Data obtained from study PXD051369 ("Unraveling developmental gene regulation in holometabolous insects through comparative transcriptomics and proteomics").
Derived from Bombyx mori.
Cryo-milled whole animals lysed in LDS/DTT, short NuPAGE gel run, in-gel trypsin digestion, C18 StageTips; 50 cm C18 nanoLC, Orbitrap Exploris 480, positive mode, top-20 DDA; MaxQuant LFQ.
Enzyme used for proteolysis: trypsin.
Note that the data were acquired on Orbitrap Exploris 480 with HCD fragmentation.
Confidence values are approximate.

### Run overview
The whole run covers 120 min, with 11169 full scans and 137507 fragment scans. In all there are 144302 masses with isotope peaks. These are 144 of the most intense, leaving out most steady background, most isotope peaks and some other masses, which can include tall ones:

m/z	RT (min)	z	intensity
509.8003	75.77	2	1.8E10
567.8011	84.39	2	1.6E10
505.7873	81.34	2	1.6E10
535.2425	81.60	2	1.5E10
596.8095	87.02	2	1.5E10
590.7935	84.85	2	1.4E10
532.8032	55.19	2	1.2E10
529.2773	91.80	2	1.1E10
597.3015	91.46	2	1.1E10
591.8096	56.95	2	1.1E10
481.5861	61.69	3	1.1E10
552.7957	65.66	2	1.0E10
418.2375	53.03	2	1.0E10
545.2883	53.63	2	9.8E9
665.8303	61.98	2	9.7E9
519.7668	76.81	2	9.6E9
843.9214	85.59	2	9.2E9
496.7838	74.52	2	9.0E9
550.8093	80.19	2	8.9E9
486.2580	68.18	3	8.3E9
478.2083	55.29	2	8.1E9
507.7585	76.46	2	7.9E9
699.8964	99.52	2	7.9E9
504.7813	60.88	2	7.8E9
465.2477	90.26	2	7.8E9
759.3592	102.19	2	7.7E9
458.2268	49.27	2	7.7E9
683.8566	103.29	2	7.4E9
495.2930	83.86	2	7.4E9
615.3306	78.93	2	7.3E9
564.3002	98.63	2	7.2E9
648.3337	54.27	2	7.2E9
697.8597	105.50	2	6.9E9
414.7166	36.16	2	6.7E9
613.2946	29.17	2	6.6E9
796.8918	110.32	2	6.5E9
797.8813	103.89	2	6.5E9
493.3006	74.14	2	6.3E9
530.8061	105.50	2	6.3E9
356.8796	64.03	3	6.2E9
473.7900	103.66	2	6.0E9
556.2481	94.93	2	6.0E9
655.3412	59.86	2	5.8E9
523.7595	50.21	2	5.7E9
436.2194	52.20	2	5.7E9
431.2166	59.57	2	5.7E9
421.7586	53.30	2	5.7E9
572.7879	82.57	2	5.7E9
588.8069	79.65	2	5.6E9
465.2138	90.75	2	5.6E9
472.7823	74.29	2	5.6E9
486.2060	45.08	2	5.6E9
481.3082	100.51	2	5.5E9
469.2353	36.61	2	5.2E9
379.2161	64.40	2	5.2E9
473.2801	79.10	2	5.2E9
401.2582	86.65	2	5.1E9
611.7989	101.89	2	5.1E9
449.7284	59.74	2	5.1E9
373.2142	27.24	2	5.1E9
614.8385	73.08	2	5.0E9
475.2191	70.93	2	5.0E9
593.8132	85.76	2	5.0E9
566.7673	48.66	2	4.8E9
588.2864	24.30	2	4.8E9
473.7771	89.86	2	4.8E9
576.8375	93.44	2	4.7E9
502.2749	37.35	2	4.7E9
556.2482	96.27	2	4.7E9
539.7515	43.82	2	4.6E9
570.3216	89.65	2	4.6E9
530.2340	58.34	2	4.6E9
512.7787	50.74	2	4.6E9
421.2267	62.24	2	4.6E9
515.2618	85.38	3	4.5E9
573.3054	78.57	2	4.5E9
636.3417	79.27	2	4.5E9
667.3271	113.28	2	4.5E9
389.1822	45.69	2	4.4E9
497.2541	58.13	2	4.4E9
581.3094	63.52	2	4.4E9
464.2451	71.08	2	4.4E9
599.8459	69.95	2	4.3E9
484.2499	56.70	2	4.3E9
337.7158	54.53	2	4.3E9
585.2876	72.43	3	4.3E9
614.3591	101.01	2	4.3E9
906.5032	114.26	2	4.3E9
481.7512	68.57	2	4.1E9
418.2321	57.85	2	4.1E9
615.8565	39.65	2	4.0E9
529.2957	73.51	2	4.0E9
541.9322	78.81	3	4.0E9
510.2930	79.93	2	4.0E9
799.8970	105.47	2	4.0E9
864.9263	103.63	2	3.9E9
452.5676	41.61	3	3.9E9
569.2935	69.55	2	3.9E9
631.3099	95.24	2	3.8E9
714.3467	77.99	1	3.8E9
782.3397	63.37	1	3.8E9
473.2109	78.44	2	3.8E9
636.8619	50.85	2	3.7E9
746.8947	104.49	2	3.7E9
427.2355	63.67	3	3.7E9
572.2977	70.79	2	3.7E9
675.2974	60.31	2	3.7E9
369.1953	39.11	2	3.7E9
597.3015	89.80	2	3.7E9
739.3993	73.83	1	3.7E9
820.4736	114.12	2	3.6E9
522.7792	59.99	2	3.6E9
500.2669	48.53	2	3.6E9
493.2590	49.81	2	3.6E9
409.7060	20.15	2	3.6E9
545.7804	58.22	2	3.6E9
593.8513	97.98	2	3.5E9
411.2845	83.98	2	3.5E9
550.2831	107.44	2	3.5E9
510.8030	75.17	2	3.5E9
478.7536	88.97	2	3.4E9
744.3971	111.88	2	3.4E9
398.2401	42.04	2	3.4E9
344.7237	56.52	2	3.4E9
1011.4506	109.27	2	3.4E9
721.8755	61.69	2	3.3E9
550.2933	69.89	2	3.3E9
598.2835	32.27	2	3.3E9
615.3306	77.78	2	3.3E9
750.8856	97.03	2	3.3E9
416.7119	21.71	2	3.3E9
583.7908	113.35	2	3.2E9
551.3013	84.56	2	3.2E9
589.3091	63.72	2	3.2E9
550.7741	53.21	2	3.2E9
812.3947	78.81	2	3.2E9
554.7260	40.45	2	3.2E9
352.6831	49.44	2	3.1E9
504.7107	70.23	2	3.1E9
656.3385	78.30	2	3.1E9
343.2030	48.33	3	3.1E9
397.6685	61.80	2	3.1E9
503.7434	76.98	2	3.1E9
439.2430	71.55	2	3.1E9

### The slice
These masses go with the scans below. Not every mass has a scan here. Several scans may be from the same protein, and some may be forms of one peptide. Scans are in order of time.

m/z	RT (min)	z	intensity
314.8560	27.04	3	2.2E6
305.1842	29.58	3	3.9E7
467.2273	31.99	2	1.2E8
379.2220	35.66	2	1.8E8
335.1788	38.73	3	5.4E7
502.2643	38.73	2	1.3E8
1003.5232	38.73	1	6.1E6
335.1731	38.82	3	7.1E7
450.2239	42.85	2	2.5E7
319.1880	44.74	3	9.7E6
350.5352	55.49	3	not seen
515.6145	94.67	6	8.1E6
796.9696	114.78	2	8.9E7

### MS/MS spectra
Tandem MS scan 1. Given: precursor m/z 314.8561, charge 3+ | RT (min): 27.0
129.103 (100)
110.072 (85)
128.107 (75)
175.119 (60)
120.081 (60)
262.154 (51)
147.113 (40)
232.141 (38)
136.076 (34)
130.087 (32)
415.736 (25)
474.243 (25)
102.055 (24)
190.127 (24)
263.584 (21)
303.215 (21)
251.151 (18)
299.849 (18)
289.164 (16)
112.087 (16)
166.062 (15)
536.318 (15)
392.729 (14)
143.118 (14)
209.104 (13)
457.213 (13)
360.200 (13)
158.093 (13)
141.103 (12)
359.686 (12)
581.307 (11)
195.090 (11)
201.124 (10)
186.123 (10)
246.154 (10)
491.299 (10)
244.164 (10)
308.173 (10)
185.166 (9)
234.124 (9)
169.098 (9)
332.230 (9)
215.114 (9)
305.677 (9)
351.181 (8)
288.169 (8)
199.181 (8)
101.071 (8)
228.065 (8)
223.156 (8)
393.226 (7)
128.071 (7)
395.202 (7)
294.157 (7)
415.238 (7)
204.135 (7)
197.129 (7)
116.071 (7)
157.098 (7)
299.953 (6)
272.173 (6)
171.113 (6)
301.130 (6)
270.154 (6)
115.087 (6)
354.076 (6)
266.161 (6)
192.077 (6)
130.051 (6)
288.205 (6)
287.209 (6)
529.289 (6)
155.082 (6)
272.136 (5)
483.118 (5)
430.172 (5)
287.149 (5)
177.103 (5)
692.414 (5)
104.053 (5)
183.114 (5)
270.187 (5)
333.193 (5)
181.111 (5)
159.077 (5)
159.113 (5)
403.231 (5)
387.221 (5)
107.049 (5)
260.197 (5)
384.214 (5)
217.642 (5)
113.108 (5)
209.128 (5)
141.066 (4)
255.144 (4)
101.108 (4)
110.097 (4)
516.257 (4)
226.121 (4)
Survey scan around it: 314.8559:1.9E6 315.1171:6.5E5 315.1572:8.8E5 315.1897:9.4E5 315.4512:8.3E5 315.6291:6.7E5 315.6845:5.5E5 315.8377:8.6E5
First choice: LHGVGFK(+57.02)K (likely)
Source protein: Large ribosomal subunit protein eL31 (RpL31, Q5UAQ7), if the peptide is right
Annotated peaks: y1-H2O (129.103), imm H (110.072), imm F (120.081), y1 (147.113), y1-NH3 (130.087), b2 (251.151), y4 (536.318), b3 (308.173), y2 (332.230), int(HGVG) (351.181), a2 (223.156), int(HGV) (294.157), y7^2 (415.238), y6 (692.414), imm K (101.108)

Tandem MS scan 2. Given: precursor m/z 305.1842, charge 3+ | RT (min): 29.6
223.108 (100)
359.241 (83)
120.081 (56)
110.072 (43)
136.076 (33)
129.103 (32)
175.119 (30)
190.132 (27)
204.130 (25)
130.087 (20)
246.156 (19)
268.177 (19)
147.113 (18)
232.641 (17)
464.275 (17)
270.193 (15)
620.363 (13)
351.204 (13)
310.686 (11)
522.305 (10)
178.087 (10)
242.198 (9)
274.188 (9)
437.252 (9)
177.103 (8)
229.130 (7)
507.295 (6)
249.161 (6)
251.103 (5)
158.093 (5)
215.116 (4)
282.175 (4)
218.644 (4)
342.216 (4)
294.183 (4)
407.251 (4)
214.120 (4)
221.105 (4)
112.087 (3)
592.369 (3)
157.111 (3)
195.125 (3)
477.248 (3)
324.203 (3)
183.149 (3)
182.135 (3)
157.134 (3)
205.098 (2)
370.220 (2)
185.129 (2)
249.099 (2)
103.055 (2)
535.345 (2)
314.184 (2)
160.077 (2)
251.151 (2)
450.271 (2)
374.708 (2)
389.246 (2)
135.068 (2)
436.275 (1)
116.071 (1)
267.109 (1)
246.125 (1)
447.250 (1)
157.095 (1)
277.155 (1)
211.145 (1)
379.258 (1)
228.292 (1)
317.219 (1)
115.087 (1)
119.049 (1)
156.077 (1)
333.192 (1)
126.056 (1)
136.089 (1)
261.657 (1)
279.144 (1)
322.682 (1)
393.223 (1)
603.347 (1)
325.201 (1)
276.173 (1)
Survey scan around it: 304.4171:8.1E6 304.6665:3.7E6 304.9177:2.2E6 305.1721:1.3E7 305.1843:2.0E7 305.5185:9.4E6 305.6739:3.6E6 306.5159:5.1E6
First choice: RLHGVGFK (near certain)
Source protein: Large ribosomal subunit protein eL31 (RpL31, Q5UAQ7)
Annotated peaks: imm F (120.081), imm H (110.072), y1-H2O (129.103), b3^2 (204.130), y1-NH3 (130.087), y1 (147.113), b4^2 (232.641), b4 (464.275), b2 (270.193), b6 (620.363), y3 (351.204), b6^2 (310.686), a2 (242.198), y5 (507.295), b5^2 (282.175), y2 (294.183), b3 (407.251), int(GVG) (214.120), imm R-NH3 (112.087), a6 (592.369), b3-H2O^2 (195.125), y4 (450.271), b3-H2O (389.246), b4-NH3 (447.250), y2-NH3 (277.155), a3 (379.258), y3-H2O (333.192), y6^2 (322.682), y2-H2O (276.173)

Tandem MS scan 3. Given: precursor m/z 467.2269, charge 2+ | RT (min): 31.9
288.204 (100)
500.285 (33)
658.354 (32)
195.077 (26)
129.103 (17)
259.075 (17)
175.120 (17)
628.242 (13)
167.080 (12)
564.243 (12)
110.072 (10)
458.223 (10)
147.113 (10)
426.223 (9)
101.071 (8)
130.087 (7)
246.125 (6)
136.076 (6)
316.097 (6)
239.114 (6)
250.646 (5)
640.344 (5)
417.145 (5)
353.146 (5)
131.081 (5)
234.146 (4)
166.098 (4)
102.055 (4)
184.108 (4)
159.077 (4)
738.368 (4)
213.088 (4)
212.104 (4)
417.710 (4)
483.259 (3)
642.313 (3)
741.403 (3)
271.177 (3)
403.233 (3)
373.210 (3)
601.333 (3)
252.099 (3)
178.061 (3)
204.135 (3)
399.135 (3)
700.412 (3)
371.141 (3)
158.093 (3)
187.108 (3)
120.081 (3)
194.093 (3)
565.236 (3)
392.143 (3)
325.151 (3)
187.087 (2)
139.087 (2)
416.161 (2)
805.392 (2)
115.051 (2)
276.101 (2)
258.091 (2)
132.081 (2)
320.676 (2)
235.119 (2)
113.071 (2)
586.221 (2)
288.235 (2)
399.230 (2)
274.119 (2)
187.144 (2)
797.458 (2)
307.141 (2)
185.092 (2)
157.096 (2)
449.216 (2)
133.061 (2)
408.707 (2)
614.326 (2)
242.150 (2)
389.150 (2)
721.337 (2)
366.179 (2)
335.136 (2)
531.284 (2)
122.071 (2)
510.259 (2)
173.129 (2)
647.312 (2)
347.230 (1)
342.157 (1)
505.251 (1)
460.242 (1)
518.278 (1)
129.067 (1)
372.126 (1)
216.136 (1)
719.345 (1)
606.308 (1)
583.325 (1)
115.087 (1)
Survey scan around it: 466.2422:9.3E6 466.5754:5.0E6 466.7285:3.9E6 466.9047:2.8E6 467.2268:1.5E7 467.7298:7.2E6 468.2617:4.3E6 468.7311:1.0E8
First choice: QM(+15.99)GTPDIR (near certain)
Source protein: Large ribosomal subunit protein eL31 (RpL31, Q5UAQ7)
Annotated peaks: y2 (288.204), y4 (500.285), y6 (658.354), b2-NH3 (259.075), y1 (175.120), b6-H2O (628.242), precursor-H2O^2 (458.223), a1 (101.071), b3-NH3 (316.097), y4^2 (250.646), y6-H2O (640.344), b4-NH3 (417.145), int(GT-CO) (131.081), int(GT) (159.077), int(PD) (213.088), b2-CH4SO (212.104), y4-NH3 (483.259), y2-NH3 (271.177), y3 (403.233), y5 (601.333), y1-NH3 (158.093), b4-H2O (416.161), y7 (805.392), b2 (276.101), b2-H2O (258.091), y6-H2O^2 (320.676), int(PD-CO) (185.092), y5-H2O (583.325)

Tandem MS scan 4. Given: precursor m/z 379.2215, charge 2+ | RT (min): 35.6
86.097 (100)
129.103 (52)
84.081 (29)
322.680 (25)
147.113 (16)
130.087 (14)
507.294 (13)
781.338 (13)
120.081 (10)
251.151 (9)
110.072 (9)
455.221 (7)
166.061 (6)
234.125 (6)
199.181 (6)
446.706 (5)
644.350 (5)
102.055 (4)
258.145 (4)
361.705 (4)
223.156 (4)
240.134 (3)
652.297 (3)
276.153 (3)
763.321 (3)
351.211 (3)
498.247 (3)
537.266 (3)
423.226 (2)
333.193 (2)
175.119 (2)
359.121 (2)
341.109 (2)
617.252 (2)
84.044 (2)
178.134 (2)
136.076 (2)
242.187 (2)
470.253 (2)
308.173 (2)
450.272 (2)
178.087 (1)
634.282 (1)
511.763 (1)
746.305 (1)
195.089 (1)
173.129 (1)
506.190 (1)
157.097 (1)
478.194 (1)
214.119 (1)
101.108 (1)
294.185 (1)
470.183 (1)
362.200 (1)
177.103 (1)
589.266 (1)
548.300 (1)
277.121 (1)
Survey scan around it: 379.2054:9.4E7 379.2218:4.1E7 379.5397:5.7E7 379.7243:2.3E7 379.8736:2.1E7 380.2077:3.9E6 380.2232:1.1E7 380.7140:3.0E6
Compared with scan 2, this peptide measures about 156.10 Da lighter. Shared peaks include that scan's y1, y2, y4, y5 and y6^2. Moved by the same mass: that scan's b3 to 251.151 (b2 here), b4 to 308.173 (b3 here).
First choice: LHGVGFK (near certain)
Source protein: Large ribosomal subunit protein eL31 (RpL31, Q5UAQ7)
Annotated peaks: imm L/I (86.097), y1-H2O (129.103), imm K-NH3 (84.081), y6^2 (322.680), y1 (147.113), y1-NH3 (130.087), y5 (507.294), imm F (120.081), b2 (251.151), imm H (110.072), y6 (644.350), a2 (223.156), y3-H2O (333.193), b3 (308.173), y4 (450.272), int(HG) (195.089), int(GV) (157.097), int(GVG) (214.119), imm K (101.108), y2 (294.185)

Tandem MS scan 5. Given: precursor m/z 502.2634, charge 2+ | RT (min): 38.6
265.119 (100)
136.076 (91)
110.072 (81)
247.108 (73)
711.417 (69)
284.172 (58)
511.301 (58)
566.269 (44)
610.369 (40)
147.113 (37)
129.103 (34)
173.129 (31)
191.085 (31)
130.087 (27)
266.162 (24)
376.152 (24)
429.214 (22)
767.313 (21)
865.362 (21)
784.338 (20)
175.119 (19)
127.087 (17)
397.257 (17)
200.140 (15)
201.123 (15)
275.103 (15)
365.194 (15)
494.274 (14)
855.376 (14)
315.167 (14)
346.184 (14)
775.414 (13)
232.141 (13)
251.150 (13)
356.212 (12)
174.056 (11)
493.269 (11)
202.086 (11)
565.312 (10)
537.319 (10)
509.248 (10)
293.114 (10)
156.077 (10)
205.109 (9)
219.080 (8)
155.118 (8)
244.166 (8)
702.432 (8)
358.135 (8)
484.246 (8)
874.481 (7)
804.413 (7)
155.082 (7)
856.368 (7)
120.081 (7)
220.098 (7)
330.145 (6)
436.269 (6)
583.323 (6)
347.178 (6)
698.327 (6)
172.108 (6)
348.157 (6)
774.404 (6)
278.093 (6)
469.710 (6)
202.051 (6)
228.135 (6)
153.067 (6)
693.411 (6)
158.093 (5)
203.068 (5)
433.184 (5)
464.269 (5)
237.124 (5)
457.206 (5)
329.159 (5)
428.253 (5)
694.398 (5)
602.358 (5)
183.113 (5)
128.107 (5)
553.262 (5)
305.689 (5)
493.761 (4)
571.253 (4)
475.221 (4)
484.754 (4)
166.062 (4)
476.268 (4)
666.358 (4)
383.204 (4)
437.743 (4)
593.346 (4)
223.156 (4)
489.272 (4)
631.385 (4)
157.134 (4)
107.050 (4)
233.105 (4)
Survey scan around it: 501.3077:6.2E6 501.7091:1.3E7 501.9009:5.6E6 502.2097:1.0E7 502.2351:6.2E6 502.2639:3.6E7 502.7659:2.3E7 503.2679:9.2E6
First choice: EYTVNLHK (near certain)
Source protein: Large ribosomal subunit protein eL31 (RpL31, Q5UAQ7)
Annotated peaks: a2 (265.119), imm Y (136.076), imm H (110.072), y6 (711.417), y2 (284.172), y4 (511.301), y5 (610.369), y1 (147.113), y1-H2O (129.103), int(TV-CO) (173.129), y1-NH3 (130.087), y2-H2O (266.162), b3-H2O (376.152), b7^2 (429.214), y3 (397.257), int(NL-CO) (200.140), int(TV) (201.123), b2-H2O (275.103), int(NLH) (365.194), y4-NH3 (494.274), int(TVN) (315.167), int(LH) (251.150), y6^2 (356.212), b2 (293.114), y7 (874.481), int(NL) (228.135), y6-H2O (693.411), int(TVNL) (428.253), int(TV-H2O) (183.113), y5^2 (305.689), b4-H2O (475.221), y7^2 (437.743), y5-NH3 (593.346), int(LH-CO) (223.156)

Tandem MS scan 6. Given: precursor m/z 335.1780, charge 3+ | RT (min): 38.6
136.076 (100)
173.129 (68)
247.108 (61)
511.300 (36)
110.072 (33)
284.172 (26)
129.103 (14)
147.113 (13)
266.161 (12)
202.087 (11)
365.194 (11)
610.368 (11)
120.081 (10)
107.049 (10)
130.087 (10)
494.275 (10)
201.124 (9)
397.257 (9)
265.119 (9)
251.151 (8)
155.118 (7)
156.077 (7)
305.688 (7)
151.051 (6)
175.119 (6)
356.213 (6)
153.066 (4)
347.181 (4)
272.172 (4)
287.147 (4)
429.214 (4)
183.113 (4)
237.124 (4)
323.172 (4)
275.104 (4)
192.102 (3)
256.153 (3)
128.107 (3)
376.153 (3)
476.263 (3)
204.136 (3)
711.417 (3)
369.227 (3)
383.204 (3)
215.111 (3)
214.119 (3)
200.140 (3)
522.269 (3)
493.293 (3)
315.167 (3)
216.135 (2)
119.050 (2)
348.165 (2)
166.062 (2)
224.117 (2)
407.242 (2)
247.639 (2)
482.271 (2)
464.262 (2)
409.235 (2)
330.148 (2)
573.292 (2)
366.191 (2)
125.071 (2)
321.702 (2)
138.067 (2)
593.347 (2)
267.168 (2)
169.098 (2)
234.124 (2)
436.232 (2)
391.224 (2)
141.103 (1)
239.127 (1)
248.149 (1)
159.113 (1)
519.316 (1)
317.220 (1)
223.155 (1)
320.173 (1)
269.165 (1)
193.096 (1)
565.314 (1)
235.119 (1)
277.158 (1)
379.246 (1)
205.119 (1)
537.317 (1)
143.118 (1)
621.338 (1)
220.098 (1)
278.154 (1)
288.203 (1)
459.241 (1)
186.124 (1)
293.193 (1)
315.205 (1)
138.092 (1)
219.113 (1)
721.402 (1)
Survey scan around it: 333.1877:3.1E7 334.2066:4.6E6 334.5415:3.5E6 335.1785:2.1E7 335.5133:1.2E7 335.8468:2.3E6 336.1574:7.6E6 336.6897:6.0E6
The same neutral mass as scan 5, in a different charge state and at about the same time. The peaks in common include that scan's y1, y2, y3, y4, y5, y5^2, y6 and y6^2.
First choice: EYTVNLHK (near certain)
Source protein: Large ribosomal subunit protein eL31 (RpL31, Q5UAQ7)
Annotated peaks: imm Y (136.076), int(TV-CO) (173.129), y4 (511.300), imm H (110.072), y2 (284.172), y1-H2O (129.103), y1 (147.113), y2-H2O (266.161), int(NLH) (365.194), y5 (610.368), y1-NH3 (130.087), y4-NH3 (494.275), int(TV) (201.124), y3 (397.257), a2 (265.119), int(LH) (251.151), y5^2 (305.688), y6^2 (356.213), b7^2 (429.214), int(TV-H2O) (183.113), b2-H2O (275.104), y4^2 (256.153), b3-H2O (376.153), y6 (711.417), int(VN) (214.119), y4-H2O (493.293), int(TVN) (315.167), y4-NH3^2 (247.639), int(VNLH) (464.262), y5-NH3 (593.347), int(LH-CO) (223.155), y3-H2O (379.246), int(VN-CO) (186.124)

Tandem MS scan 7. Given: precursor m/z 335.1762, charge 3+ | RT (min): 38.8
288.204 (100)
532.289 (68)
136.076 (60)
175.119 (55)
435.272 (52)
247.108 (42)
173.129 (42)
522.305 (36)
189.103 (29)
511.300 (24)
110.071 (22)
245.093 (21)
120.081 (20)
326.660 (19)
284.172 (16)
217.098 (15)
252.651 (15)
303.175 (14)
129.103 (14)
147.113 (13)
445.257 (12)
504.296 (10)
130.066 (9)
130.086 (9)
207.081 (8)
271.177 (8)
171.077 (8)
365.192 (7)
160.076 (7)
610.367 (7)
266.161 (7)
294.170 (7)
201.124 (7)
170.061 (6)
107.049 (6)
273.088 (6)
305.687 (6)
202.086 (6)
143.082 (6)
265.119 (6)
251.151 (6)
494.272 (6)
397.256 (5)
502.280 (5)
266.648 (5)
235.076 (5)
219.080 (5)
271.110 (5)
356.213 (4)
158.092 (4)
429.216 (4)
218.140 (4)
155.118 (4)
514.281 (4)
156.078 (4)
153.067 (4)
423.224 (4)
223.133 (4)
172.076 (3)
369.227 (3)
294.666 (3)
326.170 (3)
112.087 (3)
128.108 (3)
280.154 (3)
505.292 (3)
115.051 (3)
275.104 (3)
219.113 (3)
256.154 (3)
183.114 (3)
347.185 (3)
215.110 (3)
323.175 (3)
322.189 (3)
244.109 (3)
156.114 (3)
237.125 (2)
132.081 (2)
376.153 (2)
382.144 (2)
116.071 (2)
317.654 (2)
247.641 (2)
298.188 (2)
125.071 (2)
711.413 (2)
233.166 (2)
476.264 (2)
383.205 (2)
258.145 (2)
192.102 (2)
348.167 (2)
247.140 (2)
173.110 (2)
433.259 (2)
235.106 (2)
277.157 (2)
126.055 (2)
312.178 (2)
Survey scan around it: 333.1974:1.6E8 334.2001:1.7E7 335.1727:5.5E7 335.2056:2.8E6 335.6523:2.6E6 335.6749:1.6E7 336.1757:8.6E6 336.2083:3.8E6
The same precursor as scan 6 and at about the same time. Recurring here: that scan's y2, y3, y4, y4^2, y5, y5^2, y6 and y6^2.
First choice: EYTVNLHK (very likely)
Source protein: Large ribosomal subunit protein eL31 (RpL31, Q5UAQ7)
Annotated peaks: imm Y (136.076), y4 (511.300), imm H (110.071), y2 (284.172), y1-H2O (129.103), y1 (147.113), y1-NH3 (130.086), y5 (610.367), y2-H2O (266.161), y5^2 (305.687), a2 (265.119), y4-NH3 (494.272), y3 (397.256), y6^2 (356.213), b7^2 (429.216), b2-H2O (275.104), y4^2 (256.154), b3-H2O (376.153), y4-NH3^2 (247.641), y6 (711.413)

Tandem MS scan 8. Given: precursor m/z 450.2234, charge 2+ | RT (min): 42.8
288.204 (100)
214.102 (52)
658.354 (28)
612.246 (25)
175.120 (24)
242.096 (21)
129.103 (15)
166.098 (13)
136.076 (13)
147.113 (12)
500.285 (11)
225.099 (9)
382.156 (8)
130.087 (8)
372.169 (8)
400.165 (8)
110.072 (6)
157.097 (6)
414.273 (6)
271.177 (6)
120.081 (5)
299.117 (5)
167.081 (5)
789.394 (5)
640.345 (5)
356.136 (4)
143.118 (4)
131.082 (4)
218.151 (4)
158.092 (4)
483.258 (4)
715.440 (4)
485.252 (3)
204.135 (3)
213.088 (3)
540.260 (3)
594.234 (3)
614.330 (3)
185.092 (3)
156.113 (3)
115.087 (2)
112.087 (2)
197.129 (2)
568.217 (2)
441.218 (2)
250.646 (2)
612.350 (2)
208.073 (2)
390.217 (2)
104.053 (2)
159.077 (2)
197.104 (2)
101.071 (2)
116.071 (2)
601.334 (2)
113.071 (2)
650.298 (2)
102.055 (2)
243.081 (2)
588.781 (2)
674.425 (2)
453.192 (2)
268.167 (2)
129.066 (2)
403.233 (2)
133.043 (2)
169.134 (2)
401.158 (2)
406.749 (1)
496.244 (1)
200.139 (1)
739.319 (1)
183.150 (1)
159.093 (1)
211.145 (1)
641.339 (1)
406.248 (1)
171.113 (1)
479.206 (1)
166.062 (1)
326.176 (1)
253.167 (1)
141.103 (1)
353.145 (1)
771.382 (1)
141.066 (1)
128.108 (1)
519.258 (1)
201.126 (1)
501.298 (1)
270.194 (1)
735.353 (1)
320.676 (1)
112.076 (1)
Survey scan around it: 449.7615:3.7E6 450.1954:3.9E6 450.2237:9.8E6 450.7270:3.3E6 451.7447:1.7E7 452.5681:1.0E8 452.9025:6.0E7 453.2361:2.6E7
First choice: none found

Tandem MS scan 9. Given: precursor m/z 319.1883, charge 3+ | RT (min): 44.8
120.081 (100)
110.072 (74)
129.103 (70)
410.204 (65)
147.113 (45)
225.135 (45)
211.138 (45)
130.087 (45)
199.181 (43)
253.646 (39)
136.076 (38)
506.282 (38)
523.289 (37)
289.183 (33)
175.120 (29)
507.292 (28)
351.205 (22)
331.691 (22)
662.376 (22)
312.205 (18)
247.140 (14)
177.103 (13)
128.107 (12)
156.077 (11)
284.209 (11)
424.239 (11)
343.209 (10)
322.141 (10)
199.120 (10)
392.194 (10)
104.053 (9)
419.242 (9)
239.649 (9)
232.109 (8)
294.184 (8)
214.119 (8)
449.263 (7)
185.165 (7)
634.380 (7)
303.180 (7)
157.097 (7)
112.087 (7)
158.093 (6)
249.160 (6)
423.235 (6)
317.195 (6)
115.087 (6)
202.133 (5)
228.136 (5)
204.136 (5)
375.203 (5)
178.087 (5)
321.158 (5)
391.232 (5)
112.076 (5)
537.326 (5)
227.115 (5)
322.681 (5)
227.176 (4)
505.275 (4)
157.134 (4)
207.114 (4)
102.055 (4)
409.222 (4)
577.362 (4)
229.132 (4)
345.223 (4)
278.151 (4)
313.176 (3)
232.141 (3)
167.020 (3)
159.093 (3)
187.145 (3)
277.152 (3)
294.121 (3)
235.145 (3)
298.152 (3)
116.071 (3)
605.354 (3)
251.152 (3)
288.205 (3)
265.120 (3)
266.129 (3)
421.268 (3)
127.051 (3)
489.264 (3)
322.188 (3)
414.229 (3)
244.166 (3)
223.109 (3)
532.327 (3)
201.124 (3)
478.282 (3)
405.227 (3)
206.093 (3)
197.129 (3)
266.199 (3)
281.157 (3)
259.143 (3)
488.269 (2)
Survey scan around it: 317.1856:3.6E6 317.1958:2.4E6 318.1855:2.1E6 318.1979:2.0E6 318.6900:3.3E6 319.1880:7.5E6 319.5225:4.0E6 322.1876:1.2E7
Compared with scan 2, the neutral mass is about 42.01 Da heavier. Shared peaks include that scan's y1, y2, y3, y5 and y6^2. Shifted by that mass, divided by the ion's charge: scan 2's b2 to 312.205, b3 to 449.263, b3^2 to 225.135, b4 to 506.282, b4^2 to 253.646.
First choice: (+42.01)-RLHGVGFK (very likely)
Source protein: Large ribosomal subunit protein eL31 (RpL31, Q5UAQ7)
Annotated peaks: imm F (120.081), imm H (110.072), y1-H2O (129.103), y1 (147.113), b3^2 (225.135), y1-NH3 (130.087), b4^2 (253.646), b4 (506.282), y5 (507.292), y3 (351.205), b6^2 (331.691), b6 (662.376), b2 (312.205), a2 (284.209), b1 (199.120), y2 (294.184), int(GVG) (214.119), b3 (449.263), a6 (634.380), b5^2 (303.180), int(GV) (157.097), imm R-NH3 (112.087), y6^2 (322.681), a5 (577.362), y2-NH3 (277.152), b5 (605.354), int(LH) (251.152), a3 (421.268), b4-NH3 (489.264), precursor^2 (478.282), b7^2 (405.227), b4-H2O (488.269)

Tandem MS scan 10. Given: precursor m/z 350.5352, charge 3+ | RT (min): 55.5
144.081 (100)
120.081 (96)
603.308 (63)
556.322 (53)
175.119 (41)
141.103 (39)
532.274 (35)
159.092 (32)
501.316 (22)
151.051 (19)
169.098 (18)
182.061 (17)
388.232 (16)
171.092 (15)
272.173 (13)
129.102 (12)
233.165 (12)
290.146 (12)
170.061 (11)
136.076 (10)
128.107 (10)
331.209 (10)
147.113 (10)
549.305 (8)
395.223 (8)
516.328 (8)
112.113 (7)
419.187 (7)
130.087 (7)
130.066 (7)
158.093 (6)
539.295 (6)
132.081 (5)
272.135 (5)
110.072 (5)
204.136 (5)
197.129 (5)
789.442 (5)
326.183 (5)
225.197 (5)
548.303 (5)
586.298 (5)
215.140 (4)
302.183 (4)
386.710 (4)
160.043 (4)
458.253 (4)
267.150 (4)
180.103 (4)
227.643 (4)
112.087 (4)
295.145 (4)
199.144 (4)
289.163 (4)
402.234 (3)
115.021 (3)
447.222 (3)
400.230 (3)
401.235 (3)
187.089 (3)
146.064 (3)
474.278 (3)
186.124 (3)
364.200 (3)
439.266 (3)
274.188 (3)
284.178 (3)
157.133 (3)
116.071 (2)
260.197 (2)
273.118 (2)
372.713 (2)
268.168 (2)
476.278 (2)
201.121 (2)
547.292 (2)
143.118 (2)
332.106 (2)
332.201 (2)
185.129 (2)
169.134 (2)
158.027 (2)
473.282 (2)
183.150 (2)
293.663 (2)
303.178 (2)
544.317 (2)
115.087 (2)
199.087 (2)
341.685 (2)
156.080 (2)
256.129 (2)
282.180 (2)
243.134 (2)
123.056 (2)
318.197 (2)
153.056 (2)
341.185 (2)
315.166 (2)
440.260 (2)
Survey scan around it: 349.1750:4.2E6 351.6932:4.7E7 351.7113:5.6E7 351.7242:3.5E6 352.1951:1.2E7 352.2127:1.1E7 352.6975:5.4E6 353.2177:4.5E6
First choice: FLWSK(+57.02)GVR (likely)
Source protein: Large ribosomal subunit protein eL31 (RpL31, Q5UAQ7), if the peptide is right
Annotated peaks: imm F (120.081), y1 (175.119), imm W (159.092), a2 (233.165), y3 (331.209), y6^2 (395.223), y4 (516.328), y1-NH3 (158.093), y6 (789.442), y5^2 (302.183), y6-NH3^2 (386.710), imm R-NH3 (112.087), y2 (274.188)

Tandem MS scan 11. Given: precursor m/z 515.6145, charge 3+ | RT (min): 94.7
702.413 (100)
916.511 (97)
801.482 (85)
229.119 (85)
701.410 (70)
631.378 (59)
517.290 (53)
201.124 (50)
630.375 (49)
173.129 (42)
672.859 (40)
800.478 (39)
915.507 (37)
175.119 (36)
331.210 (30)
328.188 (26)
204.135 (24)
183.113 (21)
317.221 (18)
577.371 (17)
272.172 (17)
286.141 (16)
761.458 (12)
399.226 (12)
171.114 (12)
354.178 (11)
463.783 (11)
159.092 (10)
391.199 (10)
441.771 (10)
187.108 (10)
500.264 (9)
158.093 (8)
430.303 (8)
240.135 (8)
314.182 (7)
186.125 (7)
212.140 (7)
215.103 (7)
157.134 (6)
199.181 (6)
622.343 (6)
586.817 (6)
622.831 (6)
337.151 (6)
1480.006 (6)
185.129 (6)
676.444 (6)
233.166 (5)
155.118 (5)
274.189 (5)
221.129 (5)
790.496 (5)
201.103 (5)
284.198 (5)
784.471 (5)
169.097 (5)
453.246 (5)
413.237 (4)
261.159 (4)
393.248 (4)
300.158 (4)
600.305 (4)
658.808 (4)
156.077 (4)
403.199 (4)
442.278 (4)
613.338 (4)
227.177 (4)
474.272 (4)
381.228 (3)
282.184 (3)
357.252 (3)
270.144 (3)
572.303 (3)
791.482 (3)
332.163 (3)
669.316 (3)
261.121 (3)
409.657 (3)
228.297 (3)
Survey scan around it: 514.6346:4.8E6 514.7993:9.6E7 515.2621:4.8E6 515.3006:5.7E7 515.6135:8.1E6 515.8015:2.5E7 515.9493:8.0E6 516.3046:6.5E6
First choice: no reliable match

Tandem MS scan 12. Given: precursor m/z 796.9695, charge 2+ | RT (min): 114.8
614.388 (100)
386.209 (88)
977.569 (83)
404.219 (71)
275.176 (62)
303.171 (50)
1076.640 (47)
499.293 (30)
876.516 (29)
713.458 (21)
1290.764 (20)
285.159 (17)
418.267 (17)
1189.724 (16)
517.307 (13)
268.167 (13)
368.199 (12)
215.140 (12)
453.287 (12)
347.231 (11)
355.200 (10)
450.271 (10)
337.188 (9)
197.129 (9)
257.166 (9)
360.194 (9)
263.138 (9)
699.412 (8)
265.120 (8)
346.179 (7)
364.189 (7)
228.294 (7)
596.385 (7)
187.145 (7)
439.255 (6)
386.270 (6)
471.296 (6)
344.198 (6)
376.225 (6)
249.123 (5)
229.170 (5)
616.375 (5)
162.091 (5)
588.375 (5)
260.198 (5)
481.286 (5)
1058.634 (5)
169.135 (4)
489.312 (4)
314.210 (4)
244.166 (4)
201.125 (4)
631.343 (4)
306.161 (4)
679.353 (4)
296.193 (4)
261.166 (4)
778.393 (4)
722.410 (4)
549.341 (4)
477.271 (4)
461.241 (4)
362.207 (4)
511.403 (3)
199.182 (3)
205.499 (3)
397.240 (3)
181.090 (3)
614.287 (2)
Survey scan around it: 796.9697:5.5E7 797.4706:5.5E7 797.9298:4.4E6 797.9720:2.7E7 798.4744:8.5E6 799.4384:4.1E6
First choice: (+42.01)-LFTLVTYVPVASIK (very likely)
Source protein: Large ribosomal subunit protein eL31 (RpL31, Q5UAQ7)
Annotated peaks: y6 (614.388), b3-H2O (386.209), y9 (977.569), b3 (404.219), a2 (275.176), b2 (303.171), y10 (1076.640), b4-H2O (499.293), y8 (876.516), y7 (713.458), y12 (1290.764), b2-H2O (285.159), y4 (418.267), y11 (1189.724), b4 (517.307), int(PVA) (268.167), int(TL) (215.140), y3 (347.231), int(PVAS) (355.200), int(VP) (197.129), int(YVP) (360.194), int(YV) (263.138), b6-H2O (699.412), int(TY) (265.120), int(VTY-H2O) (346.179), int(VTY) (364.189), int(TL-CO) (187.145), int(FTL-H2O) (344.198), a3 (376.225), int(FT) (249.123), b5 (616.375), a5 (588.375), y2 (260.198), y10-H2O (1058.634), int(VP-CO) (169.135), a4 (489.312), int(TLV) (314.210), int(VT) (201.125), int(LVTY) (477.271), int(TYVP) (461.241), int(FTL) (362.207)

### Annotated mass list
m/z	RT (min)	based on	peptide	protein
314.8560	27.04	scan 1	LHGVGFK(+57.02)K (uncertain)	RpL31, if the peptide is right
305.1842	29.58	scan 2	RLHGVGFK	RpL31
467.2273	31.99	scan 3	QM(+15.99)GTPDIR	RpL31
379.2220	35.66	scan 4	LHGVGFK	RpL31
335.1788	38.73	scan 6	EYTVNLHK	RpL31
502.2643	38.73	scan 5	EYTVNLHK	RpL31
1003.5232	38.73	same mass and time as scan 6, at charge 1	EYTVNLHK	RpL31
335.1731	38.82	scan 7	EYTVNLHK	RpL31
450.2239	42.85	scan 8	unknown	-
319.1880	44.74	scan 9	(+42.01)-RLHGVGFK	RpL31
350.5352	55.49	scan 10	FLWSK(+57.02)GVR (uncertain)	RpL31, if the peptide is right
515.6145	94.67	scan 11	unknown	-
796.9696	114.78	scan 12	(+42.01)-LFTLVTYVPVASIK	RpL31

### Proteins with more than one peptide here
- Scans 2, 3, 4, 5, 6, 7, 9 and 12: 5 peptides of Large ribosomal subunit protein eL31 (RpL31, Q5UAQ7). These scans cover residues 21-36, 53-60 and 99-112 of its 124 residues. Scans 1 and 10 may belong here too.